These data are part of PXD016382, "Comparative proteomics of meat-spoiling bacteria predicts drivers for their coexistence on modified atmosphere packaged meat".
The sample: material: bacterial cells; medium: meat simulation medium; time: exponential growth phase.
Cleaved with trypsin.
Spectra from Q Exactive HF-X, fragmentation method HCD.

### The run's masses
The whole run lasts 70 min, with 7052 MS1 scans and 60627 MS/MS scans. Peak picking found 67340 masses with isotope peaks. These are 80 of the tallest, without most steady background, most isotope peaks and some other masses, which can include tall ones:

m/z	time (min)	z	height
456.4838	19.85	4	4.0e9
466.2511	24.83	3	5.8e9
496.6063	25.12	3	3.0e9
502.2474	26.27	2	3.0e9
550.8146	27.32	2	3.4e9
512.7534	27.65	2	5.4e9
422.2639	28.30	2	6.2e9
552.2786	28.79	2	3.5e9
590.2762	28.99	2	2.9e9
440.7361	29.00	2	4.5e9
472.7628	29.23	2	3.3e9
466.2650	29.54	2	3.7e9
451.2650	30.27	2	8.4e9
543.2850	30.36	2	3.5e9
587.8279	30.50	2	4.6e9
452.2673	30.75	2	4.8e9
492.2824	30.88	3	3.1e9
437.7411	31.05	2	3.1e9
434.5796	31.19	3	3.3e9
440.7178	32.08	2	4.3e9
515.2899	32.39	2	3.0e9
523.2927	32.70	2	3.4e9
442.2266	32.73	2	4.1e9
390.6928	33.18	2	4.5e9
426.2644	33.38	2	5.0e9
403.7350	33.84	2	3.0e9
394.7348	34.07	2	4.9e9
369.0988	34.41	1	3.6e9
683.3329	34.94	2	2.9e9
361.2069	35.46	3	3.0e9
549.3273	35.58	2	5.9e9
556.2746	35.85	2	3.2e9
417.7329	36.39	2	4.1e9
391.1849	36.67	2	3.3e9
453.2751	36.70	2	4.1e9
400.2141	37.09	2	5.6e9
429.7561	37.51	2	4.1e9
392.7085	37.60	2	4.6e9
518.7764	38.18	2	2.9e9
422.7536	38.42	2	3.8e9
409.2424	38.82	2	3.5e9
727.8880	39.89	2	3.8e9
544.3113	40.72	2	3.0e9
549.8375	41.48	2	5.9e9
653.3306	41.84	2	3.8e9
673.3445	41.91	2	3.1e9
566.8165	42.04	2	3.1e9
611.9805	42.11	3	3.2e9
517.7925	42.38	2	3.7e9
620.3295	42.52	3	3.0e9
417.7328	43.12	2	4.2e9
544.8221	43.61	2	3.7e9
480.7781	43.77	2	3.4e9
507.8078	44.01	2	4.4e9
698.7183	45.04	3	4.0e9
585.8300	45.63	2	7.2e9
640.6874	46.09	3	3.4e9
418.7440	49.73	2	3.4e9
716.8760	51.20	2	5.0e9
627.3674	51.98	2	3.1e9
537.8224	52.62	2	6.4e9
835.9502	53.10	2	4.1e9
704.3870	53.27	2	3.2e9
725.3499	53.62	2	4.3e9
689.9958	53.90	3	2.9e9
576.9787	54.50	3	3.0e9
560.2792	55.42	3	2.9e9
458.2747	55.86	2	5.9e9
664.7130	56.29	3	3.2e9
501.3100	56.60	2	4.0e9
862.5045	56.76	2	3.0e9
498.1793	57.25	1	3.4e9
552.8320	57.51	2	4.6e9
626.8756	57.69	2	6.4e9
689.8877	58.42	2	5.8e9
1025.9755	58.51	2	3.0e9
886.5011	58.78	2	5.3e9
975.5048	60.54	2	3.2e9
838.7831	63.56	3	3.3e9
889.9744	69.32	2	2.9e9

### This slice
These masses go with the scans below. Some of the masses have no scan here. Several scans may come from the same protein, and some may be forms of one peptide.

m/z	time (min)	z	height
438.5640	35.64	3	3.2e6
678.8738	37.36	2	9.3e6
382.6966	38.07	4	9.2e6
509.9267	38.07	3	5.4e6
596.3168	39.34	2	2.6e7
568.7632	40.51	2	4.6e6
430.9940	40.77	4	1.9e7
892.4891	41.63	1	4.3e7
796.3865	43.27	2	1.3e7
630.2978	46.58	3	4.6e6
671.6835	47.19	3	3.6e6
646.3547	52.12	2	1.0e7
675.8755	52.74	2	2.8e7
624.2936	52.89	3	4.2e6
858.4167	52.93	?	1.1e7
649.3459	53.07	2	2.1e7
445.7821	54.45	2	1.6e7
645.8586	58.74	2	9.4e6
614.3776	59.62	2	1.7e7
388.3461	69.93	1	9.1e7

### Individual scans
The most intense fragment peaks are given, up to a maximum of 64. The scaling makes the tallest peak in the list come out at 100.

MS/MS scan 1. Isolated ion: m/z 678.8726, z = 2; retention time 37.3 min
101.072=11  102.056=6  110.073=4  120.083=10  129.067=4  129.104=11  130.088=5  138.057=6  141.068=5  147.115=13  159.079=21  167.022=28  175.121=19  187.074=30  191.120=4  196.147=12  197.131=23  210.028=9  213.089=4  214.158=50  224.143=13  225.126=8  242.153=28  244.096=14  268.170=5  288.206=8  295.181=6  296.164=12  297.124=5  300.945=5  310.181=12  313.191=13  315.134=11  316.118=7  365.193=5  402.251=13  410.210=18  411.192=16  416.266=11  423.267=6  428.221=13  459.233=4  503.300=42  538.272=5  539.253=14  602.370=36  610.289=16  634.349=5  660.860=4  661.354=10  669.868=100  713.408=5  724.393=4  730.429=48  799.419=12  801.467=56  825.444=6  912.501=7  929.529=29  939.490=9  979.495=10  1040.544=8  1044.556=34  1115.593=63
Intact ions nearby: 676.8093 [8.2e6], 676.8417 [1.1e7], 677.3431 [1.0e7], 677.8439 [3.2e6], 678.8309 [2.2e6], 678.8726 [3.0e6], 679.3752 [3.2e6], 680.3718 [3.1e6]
Labelled peaks:
101.07: a_1
159.08: AD-CO internal
175.12: y_1
187.07: AD internal
214.16: a_2
224.14: b_2-H2O
225.13: b_2-NH3
242.15: b_2
244.10: DQ internal
288.21: y_2
295.18: b_3-H2O
296.16: b_3-NH3
313.19: b_3
315.13: ADQ internal
402.25: y_3
410.21: b_4-H2O
411.19: b_4-NH3
428.22: b_4
503.30: y_4
538.27: b_5-H2O
539.25: b_5-NH3
602.37: y_5
610.29: b_6-NH3
669.87: precursor-H2O^2
713.41: y_6-NH3
730.43: y_6
801.47: y_7
912.50: y_8-NH3
929.53: y_8
1044.56: y_9
1115.59: y_10
Leading candidate: QLADQAQVTNIR
ID confidence: 0.99
From: Transcription-repair-coupling factor (mfd, A0AB35G2F6)

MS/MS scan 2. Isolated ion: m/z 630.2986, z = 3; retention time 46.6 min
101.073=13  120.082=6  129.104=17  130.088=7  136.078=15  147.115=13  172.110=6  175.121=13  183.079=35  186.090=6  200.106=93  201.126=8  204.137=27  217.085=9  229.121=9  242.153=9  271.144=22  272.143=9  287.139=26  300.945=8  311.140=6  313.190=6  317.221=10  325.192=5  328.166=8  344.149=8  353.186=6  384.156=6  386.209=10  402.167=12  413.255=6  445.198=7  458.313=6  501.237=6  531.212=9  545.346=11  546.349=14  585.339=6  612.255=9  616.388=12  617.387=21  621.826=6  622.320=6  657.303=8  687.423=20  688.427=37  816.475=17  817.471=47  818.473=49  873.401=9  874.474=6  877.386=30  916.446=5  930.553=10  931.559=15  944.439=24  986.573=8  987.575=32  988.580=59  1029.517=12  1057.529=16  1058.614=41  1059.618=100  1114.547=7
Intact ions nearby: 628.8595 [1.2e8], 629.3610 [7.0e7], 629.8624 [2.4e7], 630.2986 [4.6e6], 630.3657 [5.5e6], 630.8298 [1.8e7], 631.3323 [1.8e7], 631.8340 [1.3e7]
Labelled peaks:
101.07: a_1
120.08: imm. F
129.10: y_1-H2O
130.09: y_1-NH3
136.08: imm. Y
147.12: y_1
402.17: y_6-NH3^2
657.30: y_5
877.39: y_7
Leading candidate: QQHGFIDSVGYDMYTK
ID confidence: 0.60
From: Transcription-repair-coupling factor (mfd, A0AB35G2F6), if the peptide is right

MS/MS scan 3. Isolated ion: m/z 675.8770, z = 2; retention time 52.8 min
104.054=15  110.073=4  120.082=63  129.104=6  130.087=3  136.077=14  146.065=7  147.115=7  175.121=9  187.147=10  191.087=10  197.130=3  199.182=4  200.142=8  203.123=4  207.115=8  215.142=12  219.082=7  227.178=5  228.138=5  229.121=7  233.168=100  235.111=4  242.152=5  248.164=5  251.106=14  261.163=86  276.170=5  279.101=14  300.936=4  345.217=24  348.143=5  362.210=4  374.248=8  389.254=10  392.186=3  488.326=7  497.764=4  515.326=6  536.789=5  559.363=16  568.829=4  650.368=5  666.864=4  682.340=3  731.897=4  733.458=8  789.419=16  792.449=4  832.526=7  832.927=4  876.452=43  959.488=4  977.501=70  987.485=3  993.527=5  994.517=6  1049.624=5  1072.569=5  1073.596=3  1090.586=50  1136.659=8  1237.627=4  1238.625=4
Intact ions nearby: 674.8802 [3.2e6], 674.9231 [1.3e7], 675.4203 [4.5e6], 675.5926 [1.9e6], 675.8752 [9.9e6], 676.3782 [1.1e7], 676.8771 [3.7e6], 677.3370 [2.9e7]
Labelled peaks:
120.08: imm. F
175.12: y_1
187.15: LT-CO internal
197.13: LT-H2O internal
215.14: LT internal
233.17: a_2
261.16: b_2
276.17: y_2
362.21: FLT internal
374.25: b_3
389.25: y_3
488.33: y_4
536.79: y_10-H2O^2
559.36: y_5
666.86: precursor-H2O^2
789.42: y_7
876.45: y_8
959.49: y_9-H2O
977.50: y_9
1072.57: y_10-H2O
1090.59: y_10
Leading candidate: LFLTSDDAVLTR
ID confidence: 0.99
From: Cardiolipin synthase (cls, A0AB35FY95)

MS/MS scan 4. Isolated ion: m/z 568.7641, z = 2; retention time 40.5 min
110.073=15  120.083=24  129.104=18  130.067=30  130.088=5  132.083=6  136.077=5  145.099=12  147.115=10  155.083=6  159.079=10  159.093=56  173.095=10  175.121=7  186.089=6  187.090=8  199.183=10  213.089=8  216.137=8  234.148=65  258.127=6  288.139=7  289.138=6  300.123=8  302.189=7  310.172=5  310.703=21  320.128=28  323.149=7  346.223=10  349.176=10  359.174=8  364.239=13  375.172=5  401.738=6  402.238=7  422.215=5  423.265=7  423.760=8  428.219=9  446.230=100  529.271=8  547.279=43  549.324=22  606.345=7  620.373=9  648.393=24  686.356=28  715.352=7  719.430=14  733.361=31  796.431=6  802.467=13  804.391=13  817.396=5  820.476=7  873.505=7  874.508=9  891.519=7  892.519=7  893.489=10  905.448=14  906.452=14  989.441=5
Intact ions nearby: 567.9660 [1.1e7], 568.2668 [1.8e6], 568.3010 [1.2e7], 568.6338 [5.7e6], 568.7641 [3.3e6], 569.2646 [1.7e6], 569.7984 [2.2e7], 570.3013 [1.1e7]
Labelled peaks:
120.08: imm. F
175.12: y_1
187.09: b_2-H2O
320.13: b_3
686.36: y_6
817.40: y_7
989.44: y_9
Leading candidate: FGDMPDEVAR
ID confidence: 0.90
From: Transcription-repair-coupling factor (mfd, A0AB35G2F6)

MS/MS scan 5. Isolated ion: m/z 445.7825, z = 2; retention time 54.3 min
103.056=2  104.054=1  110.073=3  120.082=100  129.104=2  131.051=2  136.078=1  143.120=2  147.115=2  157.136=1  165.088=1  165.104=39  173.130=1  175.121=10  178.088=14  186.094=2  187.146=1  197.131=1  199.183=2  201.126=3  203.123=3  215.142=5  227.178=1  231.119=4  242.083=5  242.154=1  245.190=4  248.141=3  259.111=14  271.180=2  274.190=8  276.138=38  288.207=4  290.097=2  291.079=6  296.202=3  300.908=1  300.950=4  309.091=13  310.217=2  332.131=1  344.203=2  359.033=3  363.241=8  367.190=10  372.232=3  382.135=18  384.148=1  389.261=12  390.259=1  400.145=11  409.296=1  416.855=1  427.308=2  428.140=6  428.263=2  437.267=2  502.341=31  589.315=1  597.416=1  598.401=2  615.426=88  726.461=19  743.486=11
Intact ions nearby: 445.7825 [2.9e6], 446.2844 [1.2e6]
Labelled peaks:
120.08: imm. F
175.12: y_1
187.15: LT-CO internal
197.13: LT-H2O internal
199.18: LL-CO internal
215.14: LT internal
227.18: LL internal
242.15: QL internal
248.14: a_2
259.11: b_2-NH3
271.18: y_2-NH3
276.14: b_2
288.21: y_2
363.24: y_6-H2O^2
372.23: y_3-NH3
437.27: precursor-NH3^2
502.34: y_4
597.42: y_5-H2O
598.40: y_5-NH3
615.43: y_5
726.46: y_6-NH3
743.49: y_6
Leading candidate: FQLLTLR
ID confidence: 0.80
From: Cardiolipin synthase (cls, A0AB35FY95), if the peptide is right

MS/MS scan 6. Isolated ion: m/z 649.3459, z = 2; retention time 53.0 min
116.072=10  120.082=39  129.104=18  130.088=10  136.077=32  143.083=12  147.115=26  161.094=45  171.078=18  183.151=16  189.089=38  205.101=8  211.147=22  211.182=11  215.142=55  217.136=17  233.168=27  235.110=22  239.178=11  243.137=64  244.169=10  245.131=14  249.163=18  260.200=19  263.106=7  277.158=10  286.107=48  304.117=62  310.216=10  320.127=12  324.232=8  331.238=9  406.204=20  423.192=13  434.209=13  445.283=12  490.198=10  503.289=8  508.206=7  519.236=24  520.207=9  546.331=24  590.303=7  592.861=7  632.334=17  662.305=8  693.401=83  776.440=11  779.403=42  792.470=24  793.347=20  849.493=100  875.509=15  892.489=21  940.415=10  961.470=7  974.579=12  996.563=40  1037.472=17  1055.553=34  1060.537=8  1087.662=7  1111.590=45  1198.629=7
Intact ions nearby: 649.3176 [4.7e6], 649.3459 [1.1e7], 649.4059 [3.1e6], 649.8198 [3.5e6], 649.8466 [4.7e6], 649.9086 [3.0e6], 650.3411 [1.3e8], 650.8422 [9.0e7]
Labelled peaks:
120.08: imm. F
129.10: y_1-H2O
130.09: y_1-NH3
136.08: imm. Y
147.12: y_1
215.14: a_2
243.14: b_2
260.20: y_2
406.20: b_3
503.29: y_4
520.21: FEQD internal
632.33: y_5
779.40: y_6
892.49: y_7
1055.55: y_8
Leading candidate: LEYLFEQDIK
ID confidence: 0.99
From: Cardiolipin synthase (cls, A0AB35FY95)
Apparently also in the isolation window: LPLVVYQIQPK, charge 2, m/z 649.41; its peaks: b_2 211.15, y_2 244.17, b_3 324.23, y_6 776.44, y_7 875.51, y_8 974.58, y_9 1087.66

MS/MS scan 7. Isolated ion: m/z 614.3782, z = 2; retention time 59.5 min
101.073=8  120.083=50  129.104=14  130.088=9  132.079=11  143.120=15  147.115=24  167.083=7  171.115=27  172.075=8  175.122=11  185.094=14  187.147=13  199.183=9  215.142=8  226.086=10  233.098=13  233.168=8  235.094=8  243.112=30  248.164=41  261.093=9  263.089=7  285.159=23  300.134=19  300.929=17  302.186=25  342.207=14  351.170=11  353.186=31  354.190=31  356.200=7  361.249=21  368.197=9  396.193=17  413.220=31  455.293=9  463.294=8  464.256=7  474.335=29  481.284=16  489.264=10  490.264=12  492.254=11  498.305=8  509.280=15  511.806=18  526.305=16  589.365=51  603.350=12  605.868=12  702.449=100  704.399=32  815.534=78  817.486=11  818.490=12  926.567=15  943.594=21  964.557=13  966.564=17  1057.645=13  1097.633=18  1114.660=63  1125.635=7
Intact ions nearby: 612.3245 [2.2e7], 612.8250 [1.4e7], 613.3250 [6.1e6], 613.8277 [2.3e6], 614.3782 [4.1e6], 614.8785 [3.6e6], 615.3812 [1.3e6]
Labelled peaks:
101.07: imm. Q
129.10: y_1-H2O
130.09: y_1-NH3
143.12: a_2
147.12: y_1
171.12: b_2
172.08: GN internal
187.15: LT-CO internal
215.14: LT internal
243.11: NQ internal
248.16: y_2
285.16: b_3
300.13: GNQ internal
342.21: LID internal
356.20: NQL internal
361.25: y_3
396.19: b_4-NH3
413.22: b_4
455.29: LIDL internal
463.29: y_8-H2O^2
474.34: y_4
509.28: b_5-NH3
526.31: b_5
589.37: y_5
605.87: precursor-NH3^2
702.45: y_6
815.53: y_7
926.57: y_8-NH3
943.59: y_8
1057.65: y_9
1097.63: y_10-NH3
1114.66: y_10
Leading candidate: IGNQLIDLLTK
ID confidence: 0.99
From: Cardiolipin synthase (cls, A0AB35FY95)

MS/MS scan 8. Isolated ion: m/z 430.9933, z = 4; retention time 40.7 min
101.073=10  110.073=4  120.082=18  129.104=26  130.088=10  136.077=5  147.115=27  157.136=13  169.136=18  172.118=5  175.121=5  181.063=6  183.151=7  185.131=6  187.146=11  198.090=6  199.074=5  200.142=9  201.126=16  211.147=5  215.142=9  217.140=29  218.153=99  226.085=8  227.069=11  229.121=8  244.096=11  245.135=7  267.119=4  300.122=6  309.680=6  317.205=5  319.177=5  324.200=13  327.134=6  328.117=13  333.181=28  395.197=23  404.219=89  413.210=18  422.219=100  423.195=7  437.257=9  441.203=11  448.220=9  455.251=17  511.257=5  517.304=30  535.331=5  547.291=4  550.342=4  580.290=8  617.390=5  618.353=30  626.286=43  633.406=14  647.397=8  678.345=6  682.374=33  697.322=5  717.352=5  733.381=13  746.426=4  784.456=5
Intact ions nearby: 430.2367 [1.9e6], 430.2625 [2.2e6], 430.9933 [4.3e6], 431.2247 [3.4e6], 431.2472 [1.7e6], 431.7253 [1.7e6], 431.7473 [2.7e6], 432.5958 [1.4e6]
Labelled peaks:
110.07: imm. H
136.08: imm. Y
175.12: y_1
217.14: a_2
245.14: b_2
324.20: y_5^2
437.26: y_3
455.25: y_11^3
550.34: y_4
647.40: y_5
682.37: y_11^2
784.46: y_6
Leading candidate: LMIPNRPDHPIVYR
ID confidence: 0.90
From: Cardiolipin synthase (cls, A0AB35FY95)

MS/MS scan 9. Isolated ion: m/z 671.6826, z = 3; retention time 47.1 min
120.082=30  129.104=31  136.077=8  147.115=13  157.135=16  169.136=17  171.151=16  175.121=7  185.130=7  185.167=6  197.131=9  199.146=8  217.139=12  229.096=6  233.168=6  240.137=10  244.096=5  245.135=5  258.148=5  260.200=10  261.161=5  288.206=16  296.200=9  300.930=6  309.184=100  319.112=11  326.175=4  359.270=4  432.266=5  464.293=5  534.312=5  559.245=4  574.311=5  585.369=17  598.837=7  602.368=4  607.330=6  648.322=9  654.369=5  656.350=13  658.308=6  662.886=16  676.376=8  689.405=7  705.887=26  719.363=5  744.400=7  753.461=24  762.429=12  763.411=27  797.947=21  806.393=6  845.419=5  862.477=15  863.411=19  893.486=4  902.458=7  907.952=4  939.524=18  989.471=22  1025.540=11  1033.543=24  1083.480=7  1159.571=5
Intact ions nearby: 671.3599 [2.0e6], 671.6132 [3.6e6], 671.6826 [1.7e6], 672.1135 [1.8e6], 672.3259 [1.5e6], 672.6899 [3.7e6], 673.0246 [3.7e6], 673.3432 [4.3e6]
Labelled peaks:
171.15: a_2
175.12: y_1
199.15: b_2
288.21: y_2
648.32: y_5
719.36: y_6
806.39: y_7
863.41: y_8
893.49: b_8
907.95: y_17^2
1033.54: b_10-H2O
Leading candidate: VVSIDHEIGTVGSANMDIR
ID confidence: 0.99
From: Cardiolipin synthase (cls, A0AB35FY95)

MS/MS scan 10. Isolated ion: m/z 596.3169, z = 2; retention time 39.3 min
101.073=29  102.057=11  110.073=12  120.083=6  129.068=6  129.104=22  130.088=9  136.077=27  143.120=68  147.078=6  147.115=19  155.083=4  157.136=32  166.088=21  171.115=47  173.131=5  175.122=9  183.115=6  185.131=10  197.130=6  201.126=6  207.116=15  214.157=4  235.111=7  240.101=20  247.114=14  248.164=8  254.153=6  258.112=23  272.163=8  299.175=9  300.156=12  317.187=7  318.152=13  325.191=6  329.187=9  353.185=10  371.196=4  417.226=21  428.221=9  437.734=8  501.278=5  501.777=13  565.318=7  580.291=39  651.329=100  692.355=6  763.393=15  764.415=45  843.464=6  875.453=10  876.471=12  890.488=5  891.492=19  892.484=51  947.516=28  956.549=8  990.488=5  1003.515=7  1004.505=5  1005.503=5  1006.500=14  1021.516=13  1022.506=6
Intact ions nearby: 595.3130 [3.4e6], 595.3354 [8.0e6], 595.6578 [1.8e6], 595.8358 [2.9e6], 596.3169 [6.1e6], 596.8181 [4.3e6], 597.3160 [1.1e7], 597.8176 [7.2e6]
Labelled peaks:
101.07: imm. Q
102.06: imm. E
136.08: imm. Y
143.12: a_2
157.14: IA-CO internal
171.12: b_2
175.12: y_1
185.13: IA internal
207.12: AY-CO internal
235.11: AY internal
240.10: EQ-H2O internal
258.11: EQ internal
272.16: a_3
300.16: b_3
353.19: LEQ-H2O internal
371.20: LEQ internal
417.23: y_3
428.22: b_4
580.29: y_4
651.33: y_5
764.42: y_6
875.45: y_7-NH3
892.48: y_7
1003.52: y_8-H2O
1021.52: y_8
Leading candidate: GLEQIAYNQR
ID confidence: 0.99
From: Cardiolipin synthase (cls, A0AB35FY95)
Apparently also in the isolation window: VM(ox)ALASDLETK, charge 2, m/z 597.32; its peaks: y_1 147.12, b_2 247.11, y_2 248.16, b_3 318.15, y_6 692.36, y_7 763.39, y_9 947.52

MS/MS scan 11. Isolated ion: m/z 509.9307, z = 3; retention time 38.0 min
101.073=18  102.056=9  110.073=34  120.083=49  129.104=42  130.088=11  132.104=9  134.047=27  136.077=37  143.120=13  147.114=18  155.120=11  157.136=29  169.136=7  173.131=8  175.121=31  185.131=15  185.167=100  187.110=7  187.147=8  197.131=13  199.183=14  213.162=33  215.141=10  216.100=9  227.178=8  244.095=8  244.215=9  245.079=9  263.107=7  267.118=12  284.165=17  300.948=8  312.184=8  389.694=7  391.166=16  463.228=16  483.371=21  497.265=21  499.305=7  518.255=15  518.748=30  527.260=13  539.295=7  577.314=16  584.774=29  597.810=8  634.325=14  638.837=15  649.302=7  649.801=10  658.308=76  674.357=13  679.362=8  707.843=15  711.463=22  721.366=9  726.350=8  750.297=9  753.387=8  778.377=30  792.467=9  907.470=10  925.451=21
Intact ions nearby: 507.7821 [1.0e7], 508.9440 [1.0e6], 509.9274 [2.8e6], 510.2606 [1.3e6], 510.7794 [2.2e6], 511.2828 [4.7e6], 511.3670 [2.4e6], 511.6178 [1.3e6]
Labelled peaks:
101.07: imm. Q
110.07: imm. H
120.08: imm. F
175.12: y_1
185.17: a_2
213.16: b_2
216.10: DQ-CO internal
244.10: DQ internal
263.11: FD internal
312.18: y_2
389.69: y_7^2
391.17: FDQ internal
463.23: y_8^2
497.27: y_4
518.26: y_9-H2O^2
518.75: y_9-NH3^2
527.26: y_9^2
584.77: y_10^2
634.33: y_5
649.30: y_11-H2O^2
649.80: y_11-NH3^2
658.31: y_11^2
707.84: y_12^2
778.38: y_7
925.45: y_8
Leading candidate: IVFDQFGSHGQHR
ID confidence: 0.90
From: Cardiolipin synthase (cls, A0AB35FY95)

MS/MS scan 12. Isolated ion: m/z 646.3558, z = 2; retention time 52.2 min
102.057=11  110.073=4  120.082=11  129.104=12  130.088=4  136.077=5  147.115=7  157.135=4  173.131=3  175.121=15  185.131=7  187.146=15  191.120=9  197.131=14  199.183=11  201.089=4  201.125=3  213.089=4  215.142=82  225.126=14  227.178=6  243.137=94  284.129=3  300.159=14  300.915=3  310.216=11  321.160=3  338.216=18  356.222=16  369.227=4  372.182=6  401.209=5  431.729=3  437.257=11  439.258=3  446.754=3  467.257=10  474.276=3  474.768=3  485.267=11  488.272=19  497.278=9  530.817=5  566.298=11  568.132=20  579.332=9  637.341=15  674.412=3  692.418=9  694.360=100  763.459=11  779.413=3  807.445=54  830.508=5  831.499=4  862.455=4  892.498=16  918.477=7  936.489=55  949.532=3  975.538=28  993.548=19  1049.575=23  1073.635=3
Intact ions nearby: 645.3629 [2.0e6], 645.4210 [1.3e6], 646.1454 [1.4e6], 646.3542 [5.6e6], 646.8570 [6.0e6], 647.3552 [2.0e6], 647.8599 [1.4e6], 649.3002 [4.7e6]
Labelled peaks:
102.06: a_1
136.08: imm. Y
175.12: y_1
199.18: LI-CO internal
201.09: AE internal
215.14: a_2
225.13: b_2-H2O
227.18: LI internal
243.14: b_2
300.16: ELG internal
321.16: y_2-NH3
356.22: b_3
437.26: y_3
467.26: b_4-H2O
485.27: b_4
566.30: y_4
637.34: y_5
694.36: y_6
807.45: y_7
918.48: y_8-H2O
936.49: y_8
1049.58: y_9
Leading candidate: ELIELGAEVYR
ID confidence: 0.99
From: Cardiolipin synthase (cls, A0AB35FY95)

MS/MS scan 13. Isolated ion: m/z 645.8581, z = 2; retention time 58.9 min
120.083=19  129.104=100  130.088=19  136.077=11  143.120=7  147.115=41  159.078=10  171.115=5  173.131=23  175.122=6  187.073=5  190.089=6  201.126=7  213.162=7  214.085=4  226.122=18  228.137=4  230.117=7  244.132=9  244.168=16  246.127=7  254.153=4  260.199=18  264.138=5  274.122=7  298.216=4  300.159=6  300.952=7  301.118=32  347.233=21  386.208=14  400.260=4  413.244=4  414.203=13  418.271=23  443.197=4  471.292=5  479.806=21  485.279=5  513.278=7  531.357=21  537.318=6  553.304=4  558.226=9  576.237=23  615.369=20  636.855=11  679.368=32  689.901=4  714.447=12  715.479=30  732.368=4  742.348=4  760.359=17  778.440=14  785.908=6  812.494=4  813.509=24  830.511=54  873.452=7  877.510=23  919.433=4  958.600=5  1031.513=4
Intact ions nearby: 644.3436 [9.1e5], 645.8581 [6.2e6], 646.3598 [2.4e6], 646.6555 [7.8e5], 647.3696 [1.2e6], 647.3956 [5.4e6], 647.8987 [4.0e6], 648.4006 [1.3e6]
Labelled peaks:
120.08: imm. F
159.08: a_2
175.12: y_1
187.07: b_2
301.12: b_4
386.21: a_5
414.20: b_5
485.28: a_6
513.28: b_6
615.37: y_5-CH4SO
636.86: precursor-H2O^2
679.37: y_5
778.44: y_6
813.51: y_7-CH4SO
877.51: y_7
Leading candidate: DAGGIVVPFLM(ox)R
ID confidence: 0.99
From: Cardiolipin synthase (cls, A0AB35FY95)

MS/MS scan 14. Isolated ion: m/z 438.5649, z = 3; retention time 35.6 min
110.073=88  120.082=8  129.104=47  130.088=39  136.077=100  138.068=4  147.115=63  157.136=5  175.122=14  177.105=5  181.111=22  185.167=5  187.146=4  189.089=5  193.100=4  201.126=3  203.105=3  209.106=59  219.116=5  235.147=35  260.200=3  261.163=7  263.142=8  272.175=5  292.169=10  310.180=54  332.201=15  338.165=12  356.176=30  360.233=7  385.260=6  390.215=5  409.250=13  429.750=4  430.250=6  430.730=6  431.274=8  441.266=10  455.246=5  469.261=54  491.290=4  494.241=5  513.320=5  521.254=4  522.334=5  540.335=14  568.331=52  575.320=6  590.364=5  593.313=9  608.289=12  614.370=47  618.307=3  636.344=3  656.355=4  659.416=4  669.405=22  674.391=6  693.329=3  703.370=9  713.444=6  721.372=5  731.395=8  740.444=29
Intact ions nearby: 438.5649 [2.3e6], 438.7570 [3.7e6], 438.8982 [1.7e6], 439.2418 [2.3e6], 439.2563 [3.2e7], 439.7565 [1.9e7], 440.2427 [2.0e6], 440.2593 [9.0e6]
Labelled peaks:
110.07: imm. H
175.12: y_1
390.22: y_3
494.24: b_5
521.25: y_4
593.31: b_6
608.29: y_5
703.37: y_6-H2O
721.37: y_6
Leading candidate: IHGDAVLSMQSR
ID confidence: 0.90
From: Cardiolipin synthase (cls, A0AB35FY95)

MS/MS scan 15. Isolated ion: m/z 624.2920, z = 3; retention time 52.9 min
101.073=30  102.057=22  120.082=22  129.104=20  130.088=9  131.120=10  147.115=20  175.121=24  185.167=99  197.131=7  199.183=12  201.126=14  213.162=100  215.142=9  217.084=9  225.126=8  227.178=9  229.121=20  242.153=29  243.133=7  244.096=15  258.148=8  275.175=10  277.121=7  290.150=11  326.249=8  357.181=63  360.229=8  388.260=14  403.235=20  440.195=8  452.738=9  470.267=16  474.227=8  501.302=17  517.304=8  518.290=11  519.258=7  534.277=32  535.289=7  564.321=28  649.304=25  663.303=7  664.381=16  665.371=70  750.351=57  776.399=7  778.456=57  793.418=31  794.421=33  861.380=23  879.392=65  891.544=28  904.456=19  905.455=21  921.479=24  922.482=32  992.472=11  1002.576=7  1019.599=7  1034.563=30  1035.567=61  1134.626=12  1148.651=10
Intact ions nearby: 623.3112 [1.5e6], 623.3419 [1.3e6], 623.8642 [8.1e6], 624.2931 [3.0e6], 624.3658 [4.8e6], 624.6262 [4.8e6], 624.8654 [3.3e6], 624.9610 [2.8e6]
Labelled peaks:
102.06: imm. E
120.08: imm. F
175.12: y_1
217.08: b_2
290.15: y_2
403.24: y_3
440.20: b_7^2
474.23: b_4
534.28: y_4
649.30: y_5
750.35: y_6
861.38: y_7-H2O
879.39: y_7
992.47: b_8
Leading candidate: TDKEFEEIETDMLDR
ID confidence: 0.99
From: Transcription-repair-coupling factor (mfd, A0AB35G2F6)
Apparently also in the isolation window: VLLQEFELQK, charge 2, m/z 623.86; its peaks: y_1 147.12, b_2 213.16, y_2 275.18, b_3 326.25, y_3 388.26, y_4 517.30, y_6 793.42, y_7 921.48, y_8 1034.56

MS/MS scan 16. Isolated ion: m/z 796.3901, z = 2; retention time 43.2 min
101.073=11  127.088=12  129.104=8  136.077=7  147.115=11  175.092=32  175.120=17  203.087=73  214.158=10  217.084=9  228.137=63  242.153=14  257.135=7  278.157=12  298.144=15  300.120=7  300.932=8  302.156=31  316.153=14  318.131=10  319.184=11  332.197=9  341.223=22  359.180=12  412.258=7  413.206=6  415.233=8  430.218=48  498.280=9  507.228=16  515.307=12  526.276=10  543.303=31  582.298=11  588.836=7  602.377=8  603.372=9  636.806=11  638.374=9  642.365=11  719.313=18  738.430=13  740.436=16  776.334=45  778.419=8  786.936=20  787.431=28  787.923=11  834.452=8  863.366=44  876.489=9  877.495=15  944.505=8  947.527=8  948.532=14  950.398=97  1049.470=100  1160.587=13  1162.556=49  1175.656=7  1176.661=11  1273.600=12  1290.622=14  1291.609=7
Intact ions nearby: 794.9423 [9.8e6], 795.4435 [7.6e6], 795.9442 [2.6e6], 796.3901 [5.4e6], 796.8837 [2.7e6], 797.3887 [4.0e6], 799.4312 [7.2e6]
Labelled peaks:
101.07: imm. Q
129.10: y_1-H2O
147.12: y_1
175.09: a_2
203.09: b_2
214.16: QI-CO internal
228.14: VQ internal
242.15: QI internal
278.16: y_2
302.16: b_3
341.22: VQI internal
359.18: MVQ internal
430.22: b_4
507.23: y_4
515.31: a_5
526.28: b_5-NH3
543.30: b_5
636.81: y_12-H2O^2
719.31: y_6
776.33: y_7
863.37: y_8
950.40: y_9
1049.47: y_10
1162.56: y_11
1273.60: y_12-NH3
1290.62: y_12
Leading candidate: AMVQIVSSGPDNDMK
ID confidence: 0.99
From: Cardiolipin synthase (cls, A0AB35FY95)

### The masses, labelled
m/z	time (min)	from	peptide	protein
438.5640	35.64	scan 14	IHGDAVLSMQSR	cls
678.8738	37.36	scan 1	QLADQAQVTNIR	mfd
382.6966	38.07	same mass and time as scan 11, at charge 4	IVFDQFGSHGQHR	cls
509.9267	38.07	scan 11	IVFDQFGSHGQHR	cls
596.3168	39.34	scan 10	GLEQIAYNQR	cls
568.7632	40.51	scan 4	FGDMPDEVAR	mfd
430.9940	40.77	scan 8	LMIPNRPDHPIVYR	cls
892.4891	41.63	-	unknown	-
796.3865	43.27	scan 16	AMVQIVSSGPDNDMK	cls
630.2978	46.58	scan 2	QQHGFIDSVGYDMYTK (uncertain)	mfd, if the peptide is right
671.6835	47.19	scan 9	VVSIDHEIGTVGSANMDIR	cls
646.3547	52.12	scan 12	ELIELGAEVYR	cls
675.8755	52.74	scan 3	LFLTSDDAVLTR	cls
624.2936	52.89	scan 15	TDKEFEEIETDMLDR	mfd
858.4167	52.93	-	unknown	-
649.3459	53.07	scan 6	LEYLFEQDIK	cls
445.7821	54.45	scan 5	FQLLTLR (uncertain)	cls, if the peptide is right
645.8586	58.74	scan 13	DAGGIVVPFLM(ox)R	cls
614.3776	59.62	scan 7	IGNQLIDLLTK	cls
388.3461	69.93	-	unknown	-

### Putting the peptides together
- Scans 1, 4 and 15: 3 peptides of Transcription-repair-coupling factor (mfd, A0AB35G2F6). These scans cover residues 1051-1075 and 1084-1095 of its 1172 residues. Scan 2 may belong here too.
- Scans 3, 6, 7, 8, 9, 10, 11, 12, 13, 14 and 16: 11 peptides of Cardiolipin synthase (cls, A0AB35FY95). These scans cover residues 75-84, 106-117, 157-167, 177-189, 197-208, 261-272, 304-318, 364-377, 385-395, 405-423 and 444-453 of its 484 residues. Scan 5 may belong here too.